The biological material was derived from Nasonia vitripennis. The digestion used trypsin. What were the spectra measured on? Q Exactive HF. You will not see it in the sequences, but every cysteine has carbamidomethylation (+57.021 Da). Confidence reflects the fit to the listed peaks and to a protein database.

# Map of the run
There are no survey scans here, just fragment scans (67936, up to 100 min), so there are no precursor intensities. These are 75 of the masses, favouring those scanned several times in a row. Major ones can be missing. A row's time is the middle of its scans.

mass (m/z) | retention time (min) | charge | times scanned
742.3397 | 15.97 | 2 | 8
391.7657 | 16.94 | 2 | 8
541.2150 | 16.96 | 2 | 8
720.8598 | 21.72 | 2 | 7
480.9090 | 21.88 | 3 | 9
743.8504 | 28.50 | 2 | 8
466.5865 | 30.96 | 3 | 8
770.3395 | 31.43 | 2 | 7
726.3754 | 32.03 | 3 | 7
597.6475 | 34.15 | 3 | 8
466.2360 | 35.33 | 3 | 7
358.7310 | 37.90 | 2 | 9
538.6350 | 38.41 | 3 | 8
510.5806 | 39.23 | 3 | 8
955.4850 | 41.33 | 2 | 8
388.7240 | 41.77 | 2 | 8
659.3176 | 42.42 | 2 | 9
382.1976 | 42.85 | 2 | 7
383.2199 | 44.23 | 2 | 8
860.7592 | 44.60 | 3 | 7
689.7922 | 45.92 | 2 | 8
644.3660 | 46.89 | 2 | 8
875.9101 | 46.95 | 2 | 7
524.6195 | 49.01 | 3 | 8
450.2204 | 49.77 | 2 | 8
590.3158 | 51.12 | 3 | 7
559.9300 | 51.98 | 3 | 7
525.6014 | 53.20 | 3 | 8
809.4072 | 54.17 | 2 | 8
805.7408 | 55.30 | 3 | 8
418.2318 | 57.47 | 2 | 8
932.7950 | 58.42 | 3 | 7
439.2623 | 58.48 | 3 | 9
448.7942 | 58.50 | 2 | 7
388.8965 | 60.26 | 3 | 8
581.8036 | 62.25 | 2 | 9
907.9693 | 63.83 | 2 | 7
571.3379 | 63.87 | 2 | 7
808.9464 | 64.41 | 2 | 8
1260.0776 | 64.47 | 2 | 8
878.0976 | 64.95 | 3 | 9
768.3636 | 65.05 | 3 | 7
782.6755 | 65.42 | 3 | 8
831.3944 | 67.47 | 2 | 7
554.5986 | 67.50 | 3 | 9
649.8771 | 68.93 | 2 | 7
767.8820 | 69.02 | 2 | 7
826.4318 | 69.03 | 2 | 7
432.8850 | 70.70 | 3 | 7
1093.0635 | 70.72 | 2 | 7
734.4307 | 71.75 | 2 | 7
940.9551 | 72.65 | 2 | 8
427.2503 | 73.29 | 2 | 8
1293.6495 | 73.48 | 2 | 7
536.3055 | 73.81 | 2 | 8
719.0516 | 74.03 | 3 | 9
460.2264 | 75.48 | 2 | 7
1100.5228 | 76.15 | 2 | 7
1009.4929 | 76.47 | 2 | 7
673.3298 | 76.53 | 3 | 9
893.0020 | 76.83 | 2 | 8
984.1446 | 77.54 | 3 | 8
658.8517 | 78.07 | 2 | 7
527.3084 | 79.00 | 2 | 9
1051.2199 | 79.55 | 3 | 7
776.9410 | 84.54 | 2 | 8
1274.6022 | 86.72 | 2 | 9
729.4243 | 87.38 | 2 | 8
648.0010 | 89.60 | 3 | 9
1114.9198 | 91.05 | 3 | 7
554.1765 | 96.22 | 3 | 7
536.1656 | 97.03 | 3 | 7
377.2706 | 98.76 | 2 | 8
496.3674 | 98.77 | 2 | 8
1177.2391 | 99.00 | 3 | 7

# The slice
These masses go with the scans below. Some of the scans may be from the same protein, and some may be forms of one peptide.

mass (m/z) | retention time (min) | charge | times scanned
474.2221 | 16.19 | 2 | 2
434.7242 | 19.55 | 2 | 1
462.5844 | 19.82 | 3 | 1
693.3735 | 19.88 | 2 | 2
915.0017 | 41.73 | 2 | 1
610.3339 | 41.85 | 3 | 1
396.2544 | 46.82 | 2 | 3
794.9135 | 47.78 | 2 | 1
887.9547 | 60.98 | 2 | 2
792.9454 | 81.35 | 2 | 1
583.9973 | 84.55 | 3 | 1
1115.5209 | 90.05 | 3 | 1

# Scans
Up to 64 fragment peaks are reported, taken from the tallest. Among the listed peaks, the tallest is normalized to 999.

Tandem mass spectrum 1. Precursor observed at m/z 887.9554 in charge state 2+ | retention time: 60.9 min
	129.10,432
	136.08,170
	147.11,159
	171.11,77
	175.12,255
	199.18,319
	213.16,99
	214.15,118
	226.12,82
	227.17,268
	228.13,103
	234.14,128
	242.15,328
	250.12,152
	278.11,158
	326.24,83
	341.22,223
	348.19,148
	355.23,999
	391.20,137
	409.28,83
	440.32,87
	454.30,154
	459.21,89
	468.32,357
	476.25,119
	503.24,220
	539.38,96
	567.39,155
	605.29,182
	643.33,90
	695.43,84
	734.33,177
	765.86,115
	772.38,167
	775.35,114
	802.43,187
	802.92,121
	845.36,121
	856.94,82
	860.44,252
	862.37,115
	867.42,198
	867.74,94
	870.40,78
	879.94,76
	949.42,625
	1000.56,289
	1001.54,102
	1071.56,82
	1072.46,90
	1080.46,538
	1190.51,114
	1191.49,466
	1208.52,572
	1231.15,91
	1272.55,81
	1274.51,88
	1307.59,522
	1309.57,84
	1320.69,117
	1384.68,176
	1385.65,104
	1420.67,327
Likeliest peptide: LLQLVQMSQEEQNSK
Posterior probability: 99%
From: Trichohyalin (100123358, A0A7M7IVG6)
Annotation:
129.10 y(1)-H2O
147.11 y(1)
199.18 a(2)
213.16 LV internal
214.15 LQ-CO internal
227.17 b(2)
228.13 VQ internal
234.14 y(2)
242.15 LQ internal
341.22 QLV internal
348.19 y(3)
355.23 b(3)
454.30 LQLV internal
468.32 b(4)
476.25 y(4)
567.39 b(5)
605.29 y(5)
734.33 y(6)
765.86 y(13)-H2O++
845.36 y(7)-NH3
949.42 y(8)
1080.46 y(9)
1190.51 y(10)-H2O
1191.49 y(10)-NH3
1208.52 y(10)
1307.59 y(11)
1420.67 y(12)

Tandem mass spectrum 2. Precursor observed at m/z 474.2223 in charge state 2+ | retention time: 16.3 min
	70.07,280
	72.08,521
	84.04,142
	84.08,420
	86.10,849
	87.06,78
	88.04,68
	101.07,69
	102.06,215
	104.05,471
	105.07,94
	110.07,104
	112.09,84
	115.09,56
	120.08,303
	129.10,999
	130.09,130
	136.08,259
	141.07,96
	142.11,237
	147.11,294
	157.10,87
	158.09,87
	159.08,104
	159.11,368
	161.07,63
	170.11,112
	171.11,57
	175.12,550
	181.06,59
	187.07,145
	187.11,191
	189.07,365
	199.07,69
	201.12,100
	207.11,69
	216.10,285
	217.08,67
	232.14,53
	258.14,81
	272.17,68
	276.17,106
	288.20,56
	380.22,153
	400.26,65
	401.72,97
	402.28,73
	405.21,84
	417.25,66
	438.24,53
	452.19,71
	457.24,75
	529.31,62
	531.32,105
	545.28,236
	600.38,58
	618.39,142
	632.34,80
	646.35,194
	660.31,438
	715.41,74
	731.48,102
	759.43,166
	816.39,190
Likeliest peptide: MGVDANQGR
Posterior probability: 99%
From: Trichohyalin (100123358, A0A7M7IVG6)
Annotation:
72.08 imm V
84.04 imm Q-NH3
87.06 imm N
88.04 imm D
101.07 imm Q
104.05 imm M
112.09 imm R-NH3
158.09 y(1)-NH3
161.07 a(2)
175.12 y(1)
189.07 b(2)
232.14 y(2)
545.28 y(5)
660.31 y(6)
816.39 y(8)

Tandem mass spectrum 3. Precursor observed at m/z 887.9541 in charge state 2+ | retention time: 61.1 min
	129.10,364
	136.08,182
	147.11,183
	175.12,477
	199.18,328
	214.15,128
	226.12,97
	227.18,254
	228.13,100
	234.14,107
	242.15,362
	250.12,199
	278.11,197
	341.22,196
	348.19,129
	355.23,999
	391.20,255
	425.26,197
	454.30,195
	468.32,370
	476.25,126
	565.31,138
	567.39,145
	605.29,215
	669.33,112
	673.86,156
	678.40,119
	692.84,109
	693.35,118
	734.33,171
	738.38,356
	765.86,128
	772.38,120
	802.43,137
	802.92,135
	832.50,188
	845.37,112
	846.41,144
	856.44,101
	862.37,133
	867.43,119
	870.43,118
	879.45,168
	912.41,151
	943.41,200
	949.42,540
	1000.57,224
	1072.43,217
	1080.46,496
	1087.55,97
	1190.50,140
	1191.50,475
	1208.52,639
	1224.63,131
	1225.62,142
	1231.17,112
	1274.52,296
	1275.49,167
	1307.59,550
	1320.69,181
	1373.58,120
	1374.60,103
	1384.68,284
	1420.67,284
Same precursor as scan 1 and at about the same time. Shared peaks include scan 1's y(4), y(5), y(6), y(8), y(9), y(10), y(11) and y(12).
Likeliest peptide: LLQLVQMSQEEQNSK
Posterior probability: 99%
From: Trichohyalin (100123358, A0A7M7IVG6)
Annotation:
129.10 y(1)-H2O
147.11 y(1)
199.18 a(2)
214.15 LQ-CO internal
227.18 b(2)
228.13 VQ internal
234.14 y(2)
242.15 LQ internal
341.22 QLV internal
348.19 y(3)
355.23 b(3)
454.30 LQLV internal
468.32 b(4)
476.25 y(4)
567.39 b(5)
605.29 y(5)
734.33 y(6)
765.86 y(13)-H2O++
845.37 y(7)-NH3
949.42 y(8)
1080.46 y(9)
1190.50 y(10)-H2O
1191.50 y(10)-NH3
1208.52 y(10)
1307.59 y(11)
1420.67 y(12)

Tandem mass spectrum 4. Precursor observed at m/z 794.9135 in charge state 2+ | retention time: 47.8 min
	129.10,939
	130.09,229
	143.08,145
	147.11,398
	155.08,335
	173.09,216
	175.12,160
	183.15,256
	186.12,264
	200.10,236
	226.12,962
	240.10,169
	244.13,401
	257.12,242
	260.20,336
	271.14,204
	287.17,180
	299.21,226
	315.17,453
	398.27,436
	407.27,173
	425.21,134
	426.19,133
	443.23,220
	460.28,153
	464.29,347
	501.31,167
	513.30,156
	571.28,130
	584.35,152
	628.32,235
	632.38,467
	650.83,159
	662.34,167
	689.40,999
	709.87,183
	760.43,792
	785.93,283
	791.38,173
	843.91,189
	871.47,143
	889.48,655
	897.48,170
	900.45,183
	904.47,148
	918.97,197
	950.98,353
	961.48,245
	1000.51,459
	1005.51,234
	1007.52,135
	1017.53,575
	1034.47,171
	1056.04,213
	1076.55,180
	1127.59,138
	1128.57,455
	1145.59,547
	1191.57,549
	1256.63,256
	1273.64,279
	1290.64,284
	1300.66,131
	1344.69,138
Likeliest peptide: ATAAQQQEAGPAGFLK picked at isotope +1
Posterior probability: 99%
From: Trichohyalin (100123358, A0A7M7IVG6)
Annotation:
129.10 y(1)-H2O
130.09 y(1)-NH3
143.08 AA internal
147.11 y(1)
155.08 b(2)-H2O
173.09 b(2)
200.10 AQ internal
226.12 b(3)-H2O
244.13 b(3)
257.12 QQ internal
260.20 y(2)
271.14 AAQ internal
287.17 a(4)
315.17 b(4)
407.27 y(3)
425.21 b(5)-H2O
426.19 b(5)-NH3
443.23 b(5)
464.29 y(4)
571.28 b(6)
628.32 y(12)-H2O++
632.38 y(6)
689.40 y(7)
760.43 y(8)
871.47 y(9)-H2O
889.48 y(9)
1000.51 y(10)-NH3
1017.53 y(10)
1127.59 y(11)-H2O
1128.57 y(11)-NH3
1145.59 y(11)
1256.63 y(12)-NH3
1273.64 y(12)
1344.69 y(13)

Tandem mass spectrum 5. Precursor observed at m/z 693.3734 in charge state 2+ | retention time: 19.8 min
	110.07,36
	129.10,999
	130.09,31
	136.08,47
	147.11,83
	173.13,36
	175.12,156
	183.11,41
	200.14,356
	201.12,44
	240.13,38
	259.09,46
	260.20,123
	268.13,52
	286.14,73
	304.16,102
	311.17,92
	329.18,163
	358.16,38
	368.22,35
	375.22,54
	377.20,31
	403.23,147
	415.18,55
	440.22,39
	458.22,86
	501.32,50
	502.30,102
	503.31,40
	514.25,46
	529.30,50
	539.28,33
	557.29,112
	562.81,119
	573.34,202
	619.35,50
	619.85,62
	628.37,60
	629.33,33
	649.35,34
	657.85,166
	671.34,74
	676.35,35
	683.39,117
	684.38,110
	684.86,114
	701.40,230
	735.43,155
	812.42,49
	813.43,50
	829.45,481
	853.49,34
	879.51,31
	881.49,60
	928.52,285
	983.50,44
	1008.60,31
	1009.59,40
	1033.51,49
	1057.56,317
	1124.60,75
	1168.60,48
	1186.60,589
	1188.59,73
Likeliest peptide: AKEEVQQAVVER
Posterior probability: 99%
From: Trichohyalin (100123358, A0A7M7IVG6)
Annotation:
175.12 y(1)
183.11 b(2)-NH3
200.14 b(2)
259.09 EE internal
304.16 y(2)
311.17 b(3)-H2O
329.18 b(3)
358.16 EEV internal
403.23 y(3)
440.22 b(4)-H2O
458.22 b(4)
502.30 y(4)
529.30 a(5)
539.28 b(5)-H2O
557.29 b(5)
573.34 y(5)
649.35 y(11)-NH3++
657.85 y(11)++
684.86 prec-NH3++
701.40 y(6)
812.42 y(7)-NH3
813.43 y(7)-NH3 M+1
829.45 y(7)
928.52 y(8)
1057.56 y(9)
1168.60 y(10)-H2O
1186.60 y(10)
Probable second peptide in the scan: LRSQGEPIKDLK/2 at m/z 692.40, with y(1) 147.11, y(2) 260.20, y(3) 375.22, y(4) 503.31, b(6) 671.34, b(8) 881.49, b(10) 1124.60

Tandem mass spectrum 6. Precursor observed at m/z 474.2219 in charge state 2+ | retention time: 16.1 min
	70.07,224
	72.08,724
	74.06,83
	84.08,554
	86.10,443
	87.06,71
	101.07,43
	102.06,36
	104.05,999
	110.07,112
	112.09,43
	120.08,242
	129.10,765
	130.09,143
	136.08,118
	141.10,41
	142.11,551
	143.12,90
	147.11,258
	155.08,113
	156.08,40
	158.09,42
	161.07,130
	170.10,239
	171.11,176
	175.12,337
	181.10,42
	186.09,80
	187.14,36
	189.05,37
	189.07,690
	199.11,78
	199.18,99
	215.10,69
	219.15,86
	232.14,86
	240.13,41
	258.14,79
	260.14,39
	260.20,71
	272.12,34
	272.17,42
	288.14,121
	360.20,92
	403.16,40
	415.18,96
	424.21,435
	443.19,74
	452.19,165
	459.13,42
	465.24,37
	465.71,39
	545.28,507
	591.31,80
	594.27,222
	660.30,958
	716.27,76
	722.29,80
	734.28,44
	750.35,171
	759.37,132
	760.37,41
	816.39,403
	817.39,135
The same precursor as scan 2 and at about the same time. Recurring here: scan 2's b(2), y(1), y(2), y(5), y(6) and y(8).
Likeliest peptide: MGVDANQGR
Posterior probability: 99%
From: Trichohyalin (100123358, A0A7M7IVG6)
Annotation:
72.08 imm V
87.06 imm N
101.07 imm Q
104.05 imm M
112.09 imm R-NH3
158.09 y(1)-NH3
161.07 a(2)
175.12 y(1)
186.09 AN internal
189.07 b(2)
215.10 VD internal
232.14 y(2)
260.14 a(3)
272.12 GVD internal
288.14 b(3)
360.20 y(3)
403.16 b(4)
545.28 y(5)
660.30 y(6)
759.37 y(7)
816.39 y(8)

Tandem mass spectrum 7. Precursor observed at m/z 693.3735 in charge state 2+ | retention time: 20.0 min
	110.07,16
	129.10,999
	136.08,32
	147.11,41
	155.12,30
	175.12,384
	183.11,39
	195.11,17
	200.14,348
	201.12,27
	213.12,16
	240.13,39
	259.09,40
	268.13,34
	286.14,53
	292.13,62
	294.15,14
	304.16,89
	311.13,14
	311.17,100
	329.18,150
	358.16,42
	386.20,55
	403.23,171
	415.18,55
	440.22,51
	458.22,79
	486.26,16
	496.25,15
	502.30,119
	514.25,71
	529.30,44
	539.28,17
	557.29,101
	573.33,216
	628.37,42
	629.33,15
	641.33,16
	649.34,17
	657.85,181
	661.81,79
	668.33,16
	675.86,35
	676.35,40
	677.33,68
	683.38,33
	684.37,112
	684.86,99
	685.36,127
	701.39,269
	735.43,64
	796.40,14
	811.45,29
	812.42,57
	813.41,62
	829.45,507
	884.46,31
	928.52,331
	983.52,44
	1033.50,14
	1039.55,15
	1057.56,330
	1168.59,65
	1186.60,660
Same precursor as scan 5 and at about the same time. The peaks in common include that scan's y(4), y(5), y(6), y(7), y(8), y(9), y(10) and y(11)++.
Likeliest peptide: AKEEVQQAVVER
Posterior probability: 99%
From: Trichohyalin (100123358, A0A7M7IVG6)
Annotation:
175.12 y(1)
183.11 b(2)-NH3
200.14 b(2)
259.09 EE internal
304.16 y(2)
311.17 b(3)-H2O
329.18 b(3)
358.16 EEV internal
386.20 y(3)-NH3
403.23 y(3)
440.22 b(4)-H2O
458.22 b(4)
486.26 KEEV internal
502.30 y(4)
529.30 a(5)
539.28 b(5)-H2O
557.29 b(5)
573.33 y(5)
649.34 y(11)-NH3++
657.85 y(11)++
683.38 y(6)-H2O
684.37 prec-H2O++
684.86 prec-NH3++
685.36 prec-NH3++ M+1
701.39 y(6)
811.45 y(7)-H2O
812.42 y(7)-NH3
813.41 b(7)
829.45 y(7)
928.52 y(8)
983.52 b(9)
1039.55 y(9)-H2O
1057.56 y(9)
1168.59 y(10)-H2O
1186.60 y(10)

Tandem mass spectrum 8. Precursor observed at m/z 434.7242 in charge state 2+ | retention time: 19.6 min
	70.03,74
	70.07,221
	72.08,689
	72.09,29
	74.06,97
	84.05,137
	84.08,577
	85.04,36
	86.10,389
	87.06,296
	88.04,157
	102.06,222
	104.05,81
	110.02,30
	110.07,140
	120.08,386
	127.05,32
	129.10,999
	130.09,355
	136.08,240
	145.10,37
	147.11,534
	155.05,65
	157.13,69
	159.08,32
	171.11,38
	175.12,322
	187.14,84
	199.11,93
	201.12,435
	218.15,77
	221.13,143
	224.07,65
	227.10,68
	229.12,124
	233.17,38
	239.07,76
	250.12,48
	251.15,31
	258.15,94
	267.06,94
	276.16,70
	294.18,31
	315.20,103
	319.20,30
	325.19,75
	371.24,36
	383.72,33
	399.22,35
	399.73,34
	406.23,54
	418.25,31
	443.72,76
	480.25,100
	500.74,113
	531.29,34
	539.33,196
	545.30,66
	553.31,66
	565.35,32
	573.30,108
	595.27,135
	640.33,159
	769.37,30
Likeliest peptide: VESFSTAK
Posterior probability: 99%
From: Uncharacterized protein (100118159, A0A7M7G394)
Annotation:
72.08 imm V
74.06 imm T
84.05 imm E-H2O
84.08 imm K-NH3
102.06 imm E
120.08 imm F
129.10 y(1)-H2O
130.09 y(1)-NH3
147.11 y(1)
201.12 a(2)
218.15 y(2)
229.12 b(2)
319.20 y(3)
406.23 y(4)
640.33 y(6)
769.37 y(7)

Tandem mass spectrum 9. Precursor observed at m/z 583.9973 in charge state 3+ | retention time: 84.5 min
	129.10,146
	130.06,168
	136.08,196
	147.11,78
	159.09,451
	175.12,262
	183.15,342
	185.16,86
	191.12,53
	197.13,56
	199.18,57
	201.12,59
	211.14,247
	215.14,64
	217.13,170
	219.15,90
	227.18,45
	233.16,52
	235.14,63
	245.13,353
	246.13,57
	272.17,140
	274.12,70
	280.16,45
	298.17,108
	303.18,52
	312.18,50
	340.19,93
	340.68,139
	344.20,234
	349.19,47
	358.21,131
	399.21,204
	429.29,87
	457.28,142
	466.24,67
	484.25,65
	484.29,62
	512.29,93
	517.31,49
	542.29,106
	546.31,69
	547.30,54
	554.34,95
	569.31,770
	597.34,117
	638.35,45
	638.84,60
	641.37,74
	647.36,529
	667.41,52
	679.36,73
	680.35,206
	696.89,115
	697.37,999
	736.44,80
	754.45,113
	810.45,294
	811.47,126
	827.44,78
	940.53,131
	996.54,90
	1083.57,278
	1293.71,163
Likeliest peptide: LPFVPISWIQGLSHR
Posterior probability: 98%
From: Calcium load-activated calcium channel (100119904, A0A7M7H7I1)
Annotation:
159.09 imm W
175.12 y(1)
183.15 a(2)
197.13 VP internal
201.12 IS internal
211.14 b(2)
217.13 PF-CO internal
245.13 PF internal
274.12 SW internal
280.16 PIS-H2O internal
298.17 PIS internal
312.18 y(2)
340.19 y(6)-H2O++
340.68 y(6)-NH3++
344.20 PFV internal
349.19 y(6)++
358.21 b(3)
399.21 y(3)
429.29 a(4)
457.28 b(4)
484.25 PISW internal
512.29 y(4)
542.29 y(9)++
546.31 y(14)+++
554.34 b(5)
569.31 y(5)
597.34 PISWI internal
638.35 y(11)-H2O++
638.84 y(11)-NH3++
641.37 PFVPIS internal
647.36 y(11)++
667.41 b(6)
679.36 y(6)-H2O
680.35 y(6)-NH3
696.89 y(12)++
697.37 y(6)
736.44 b(7)-H2O
754.45 b(7)
810.45 y(7)
940.53 b(8)
996.54 y(8)
1083.57 y(9)
1293.71 y(11)

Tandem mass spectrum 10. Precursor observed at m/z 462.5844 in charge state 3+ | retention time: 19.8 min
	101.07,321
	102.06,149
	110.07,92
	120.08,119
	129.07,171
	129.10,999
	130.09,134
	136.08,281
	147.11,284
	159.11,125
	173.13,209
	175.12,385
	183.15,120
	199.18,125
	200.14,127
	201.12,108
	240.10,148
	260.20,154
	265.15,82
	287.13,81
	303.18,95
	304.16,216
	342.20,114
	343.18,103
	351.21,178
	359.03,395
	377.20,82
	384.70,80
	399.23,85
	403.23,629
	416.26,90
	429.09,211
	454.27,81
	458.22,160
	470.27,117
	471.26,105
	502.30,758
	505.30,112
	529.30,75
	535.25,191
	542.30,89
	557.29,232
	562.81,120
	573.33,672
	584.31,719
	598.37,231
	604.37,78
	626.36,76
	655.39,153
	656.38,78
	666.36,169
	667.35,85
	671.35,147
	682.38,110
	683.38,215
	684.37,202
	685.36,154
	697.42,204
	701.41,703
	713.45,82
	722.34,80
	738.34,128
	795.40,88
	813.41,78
The same neutral mass as scan 5, in a different charge state and at about the same time. The peaks in common include scan 5's b(2), b(4), b(5), y(1), y(2), y(3), y(4) and y(5).
Likeliest peptide: AKEEVQQAVVER
Posterior probability: 99%
From: Trichohyalin (100123358, A0A7M7IVG6)
Annotation:
101.07 imm Q
102.06 imm E
175.12 y(1)
200.14 b(2)
287.13 y(2)-NH3
304.16 y(2)
342.20 y(6)-H2O++
343.18 b(6)++
403.23 y(3)
458.22 b(4)
502.30 y(4)
557.29 b(5)
573.33 y(5)
683.38 y(6)-H2O
684.37 y(6)-NH3
795.40 b(7)-H2O
813.41 b(7)

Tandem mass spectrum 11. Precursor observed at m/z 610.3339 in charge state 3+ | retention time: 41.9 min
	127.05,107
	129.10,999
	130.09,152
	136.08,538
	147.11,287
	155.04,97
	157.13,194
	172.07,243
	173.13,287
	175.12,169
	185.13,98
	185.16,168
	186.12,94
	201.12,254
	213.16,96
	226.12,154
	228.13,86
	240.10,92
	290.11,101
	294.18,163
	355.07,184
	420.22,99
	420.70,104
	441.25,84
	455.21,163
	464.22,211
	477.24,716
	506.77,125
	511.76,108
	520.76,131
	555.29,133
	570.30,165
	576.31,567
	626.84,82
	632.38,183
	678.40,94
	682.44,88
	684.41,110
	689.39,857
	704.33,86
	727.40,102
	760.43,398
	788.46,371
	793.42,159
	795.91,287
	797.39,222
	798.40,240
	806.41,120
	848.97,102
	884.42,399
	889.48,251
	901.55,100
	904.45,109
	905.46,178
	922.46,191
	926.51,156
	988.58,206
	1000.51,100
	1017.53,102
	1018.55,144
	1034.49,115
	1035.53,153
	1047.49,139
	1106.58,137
Likeliest peptide: LKATAAQQQEAGPAGFLK
Posterior probability: 90%
From: Trichohyalin (100123358, A0A7M7IVG6)
Annotation:
129.10 y(1)-H2O
130.09 y(1)-NH3
147.11 y(1)
632.38 y(6)
684.41 b(7)
689.39 y(7)
760.43 y(8)
889.48 y(9)
1000.51 y(10)-NH3
1017.53 y(10)
Probable second peptide in the scan: MDKSQIHSIVLVGGSTR/3 at m/z 610.00, with y(1) 175.12, y(4) 420.22, y(5) 477.24, y(6) 576.31, y(8) 788.46, y(9) 901.55, y(10) 988.58

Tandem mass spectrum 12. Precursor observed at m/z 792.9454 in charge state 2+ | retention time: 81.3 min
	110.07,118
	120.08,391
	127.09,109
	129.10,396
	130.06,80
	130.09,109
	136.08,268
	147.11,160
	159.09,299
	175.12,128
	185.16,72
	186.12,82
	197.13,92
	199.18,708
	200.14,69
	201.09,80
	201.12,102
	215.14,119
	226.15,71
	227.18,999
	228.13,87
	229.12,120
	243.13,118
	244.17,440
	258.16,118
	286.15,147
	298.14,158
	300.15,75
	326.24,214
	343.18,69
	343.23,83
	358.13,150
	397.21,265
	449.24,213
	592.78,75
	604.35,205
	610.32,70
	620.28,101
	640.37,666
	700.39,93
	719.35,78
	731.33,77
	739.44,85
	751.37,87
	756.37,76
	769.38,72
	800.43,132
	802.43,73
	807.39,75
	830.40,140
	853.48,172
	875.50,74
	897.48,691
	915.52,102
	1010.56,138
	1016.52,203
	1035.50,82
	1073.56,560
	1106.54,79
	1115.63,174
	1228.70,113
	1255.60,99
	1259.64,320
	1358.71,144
Likeliest peptide: IIVWGYNVPAEVPK
Posterior probability: 99%
From: Uncharacterized protein (100118159, A0A7M7G394)
Annotation:
129.10 y(1)-H2O
130.09 y(1)-NH3
136.08 imm Y
147.11 y(1)
159.09 imm W
197.13 VP internal
199.18 a(2)
201.09 AE internal
201.12 EV-CO internal
226.15 y(2)-H2O
227.18 b(2)
229.12 EV internal
244.17 y(2)
258.16 VW-CO internal
286.15 VW internal
298.14 PAE internal
300.15 AEV internal
326.24 b(3)
343.23 y(3)
397.21 VPAE internal
640.37 y(6)
739.44 y(7)
853.48 y(8)
1073.56 y(10)
1259.64 y(11)
1358.71 y(12)

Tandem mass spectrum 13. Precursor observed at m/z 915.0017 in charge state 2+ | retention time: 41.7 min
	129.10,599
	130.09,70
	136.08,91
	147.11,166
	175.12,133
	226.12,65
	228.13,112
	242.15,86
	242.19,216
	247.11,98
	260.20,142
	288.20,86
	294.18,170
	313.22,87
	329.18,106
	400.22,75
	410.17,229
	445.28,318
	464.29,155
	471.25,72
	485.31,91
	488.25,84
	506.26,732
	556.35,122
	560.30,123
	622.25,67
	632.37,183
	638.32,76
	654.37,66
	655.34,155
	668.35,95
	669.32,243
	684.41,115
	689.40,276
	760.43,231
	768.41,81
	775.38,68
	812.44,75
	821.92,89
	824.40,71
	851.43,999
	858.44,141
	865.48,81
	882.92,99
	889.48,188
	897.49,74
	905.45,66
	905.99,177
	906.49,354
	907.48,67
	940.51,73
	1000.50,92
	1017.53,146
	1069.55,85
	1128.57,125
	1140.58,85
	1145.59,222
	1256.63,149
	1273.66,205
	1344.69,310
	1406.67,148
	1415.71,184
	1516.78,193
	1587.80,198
Same neutral mass as scan 11, in a different charge state and at about the same time. Recurring here: that scan's b(7), y(1), y(6), y(7), y(8), y(9) and y(10).
Likeliest peptide: LKATAAQQQEAGPAGFLK
Posterior probability: 99%
From: Trichohyalin (100123358, A0A7M7IVG6)
Annotation:
129.10 y(1)-H2O
130.09 y(1)-NH3
147.11 y(1)
226.12 AGP internal
242.19 b(2)
260.20 y(2)
313.22 b(3)
464.29 y(4)
485.31 b(5)
556.35 b(6)
632.37 y(6)
684.41 b(7)
689.40 y(7)
760.43 y(8)
858.44 y(17)++
889.48 y(9)
905.99 prec-H2O++
906.49 prec-NH3++
940.51 b(9)
1000.50 y(10)-NH3
1017.53 y(10)
1069.55 b(10)
1128.57 y(11)-NH3
1140.58 b(11)
1145.59 y(11)
1256.63 y(12)-NH3
1273.66 y(12)
1344.69 y(13)
1415.71 y(14)
1516.78 y(15)
1587.80 y(16)

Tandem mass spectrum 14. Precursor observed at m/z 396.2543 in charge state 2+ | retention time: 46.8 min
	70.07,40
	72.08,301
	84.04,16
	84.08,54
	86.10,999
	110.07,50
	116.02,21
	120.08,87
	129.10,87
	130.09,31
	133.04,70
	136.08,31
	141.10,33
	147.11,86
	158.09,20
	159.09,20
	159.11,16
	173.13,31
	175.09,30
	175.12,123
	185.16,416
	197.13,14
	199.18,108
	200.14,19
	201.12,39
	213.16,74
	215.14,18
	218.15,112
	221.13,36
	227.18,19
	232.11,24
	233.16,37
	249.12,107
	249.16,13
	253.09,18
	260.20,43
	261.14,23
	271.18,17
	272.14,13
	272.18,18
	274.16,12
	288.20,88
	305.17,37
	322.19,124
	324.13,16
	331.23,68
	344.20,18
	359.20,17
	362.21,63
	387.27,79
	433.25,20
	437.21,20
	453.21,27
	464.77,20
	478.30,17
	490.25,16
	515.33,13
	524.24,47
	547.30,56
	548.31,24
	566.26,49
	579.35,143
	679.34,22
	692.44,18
Likeliest peptide: LLSFLAK
Posterior probability: 70%
Lower-ranked matches: ILSLFAK (prob. 10%); anything else (prob. 20%)
Different peptides fit this precursor.
From: ATR-interacting protein mus304 (100679381, A0A7M7LKB9), if the peptide is right
Annotation (top candidate):
84.08 imm K-NH3
86.10 imm L/I
120.08 imm F
129.10 y(1)-H2O
130.09 y(1)-NH3
147.11 y(1)
199.18 a(2)
200.14 y(2)-H2O
201.12 y(2)-NH3
218.15 y(2)
227.18 b(2)
331.23 y(3)
478.30 y(4)
548.31 y(5)-NH3

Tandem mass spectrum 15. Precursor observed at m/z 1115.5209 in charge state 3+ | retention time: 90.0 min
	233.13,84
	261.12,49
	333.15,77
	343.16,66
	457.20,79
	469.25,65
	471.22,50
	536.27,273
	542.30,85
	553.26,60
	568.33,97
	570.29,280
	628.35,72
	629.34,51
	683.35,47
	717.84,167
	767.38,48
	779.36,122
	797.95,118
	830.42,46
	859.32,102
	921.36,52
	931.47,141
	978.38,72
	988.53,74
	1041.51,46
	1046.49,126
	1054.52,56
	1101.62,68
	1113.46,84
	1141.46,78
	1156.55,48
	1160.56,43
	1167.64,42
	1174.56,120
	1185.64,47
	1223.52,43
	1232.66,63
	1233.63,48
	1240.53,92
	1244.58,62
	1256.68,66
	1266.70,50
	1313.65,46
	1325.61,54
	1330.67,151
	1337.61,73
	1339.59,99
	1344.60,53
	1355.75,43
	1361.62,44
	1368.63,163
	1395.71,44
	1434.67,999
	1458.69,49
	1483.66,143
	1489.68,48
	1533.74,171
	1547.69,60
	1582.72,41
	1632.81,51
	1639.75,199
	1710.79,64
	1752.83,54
Likeliest peptide: VQDNIPNSWSGYEGYVVPYQDTFDVFFR picked at isotope +2
Posterior probability: 98%
From: Uncharacterized protein (100118159, A0A7M7G394)
Annotation:
233.13 PY-CO internal
261.12 PY internal
343.16 b(3)
457.20 b(4)
469.25 y(3)
542.30 a(5)
553.26 b(5)-NH3
568.33 y(4)
570.29 b(5)
683.35 y(5)
717.84 y(11)++
767.38 y(12)++
830.42 y(6)
931.47 y(7)
1046.49 y(8)
1156.55 y(9)-H2O
1174.56 y(9)
1337.61 y(10)
1344.60 b(12)-NH3
1361.62 b(12)
1434.67 y(11)
1533.74 y(12)
1547.69 b(14)
1632.81 y(13)

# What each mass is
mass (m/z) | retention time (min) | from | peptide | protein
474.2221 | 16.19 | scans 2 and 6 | MGVDANQGR | Trichohyalin (A0A7M7IVG6)
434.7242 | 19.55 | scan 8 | VESFSTAK | Uncharacterized protein (A0A7M7G394)
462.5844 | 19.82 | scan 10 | AKEEVQQAVVER | Trichohyalin (A0A7M7IVG6)
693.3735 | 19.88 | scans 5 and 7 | AKEEVQQAVVER | Trichohyalin (A0A7M7IVG6)
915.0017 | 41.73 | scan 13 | LKATAAQQQEAGPAGFLK | Trichohyalin (A0A7M7IVG6)
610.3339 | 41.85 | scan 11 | LKATAAQQQEAGPAGFLK | Trichohyalin (A0A7M7IVG6)
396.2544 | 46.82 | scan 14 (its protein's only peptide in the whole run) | LLSFLAK (uncertain) | ATR-interacting protein mus304 (A0A7M7LKB9), if the peptide is right (rests on one peptide)
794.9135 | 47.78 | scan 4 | ATAAQQQEAGPAGFLK picked at isotope +1 | Trichohyalin (A0A7M7IVG6)
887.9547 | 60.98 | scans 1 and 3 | LLQLVQMSQEEQNSK | Trichohyalin (A0A7M7IVG6)
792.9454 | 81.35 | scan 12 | IIVWGYNVPAEVPK | Uncharacterized protein (A0A7M7G394)
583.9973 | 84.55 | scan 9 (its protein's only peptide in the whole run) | LPFVPISWIQGLSHR | Calcium load-activated calcium channel (A0A7M7H7I1) (rests on one peptide)
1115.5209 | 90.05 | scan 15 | VQDNIPNSWSGYEGYVVPYQDTFDVFFR picked at isotope +2 | Uncharacterized protein (A0A7M7G394)

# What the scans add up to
- Scans 1, 2, 3, 4, 5, 6, 7, 10, 11 and 13: 5 peptides of Trichohyalin (100123358, A0A7M7IVG6). These scans cover residues 1755-1766, 1801-1809, 1909-1923 and 1941-1958 of its 1961 residues.
- Scans 8, 12 and 15: 3 peptides of Uncharacterized protein (100118159, A0A7M7G394). These scans cover residues 96-109, 134-161 and 242-249 of its 408 residues.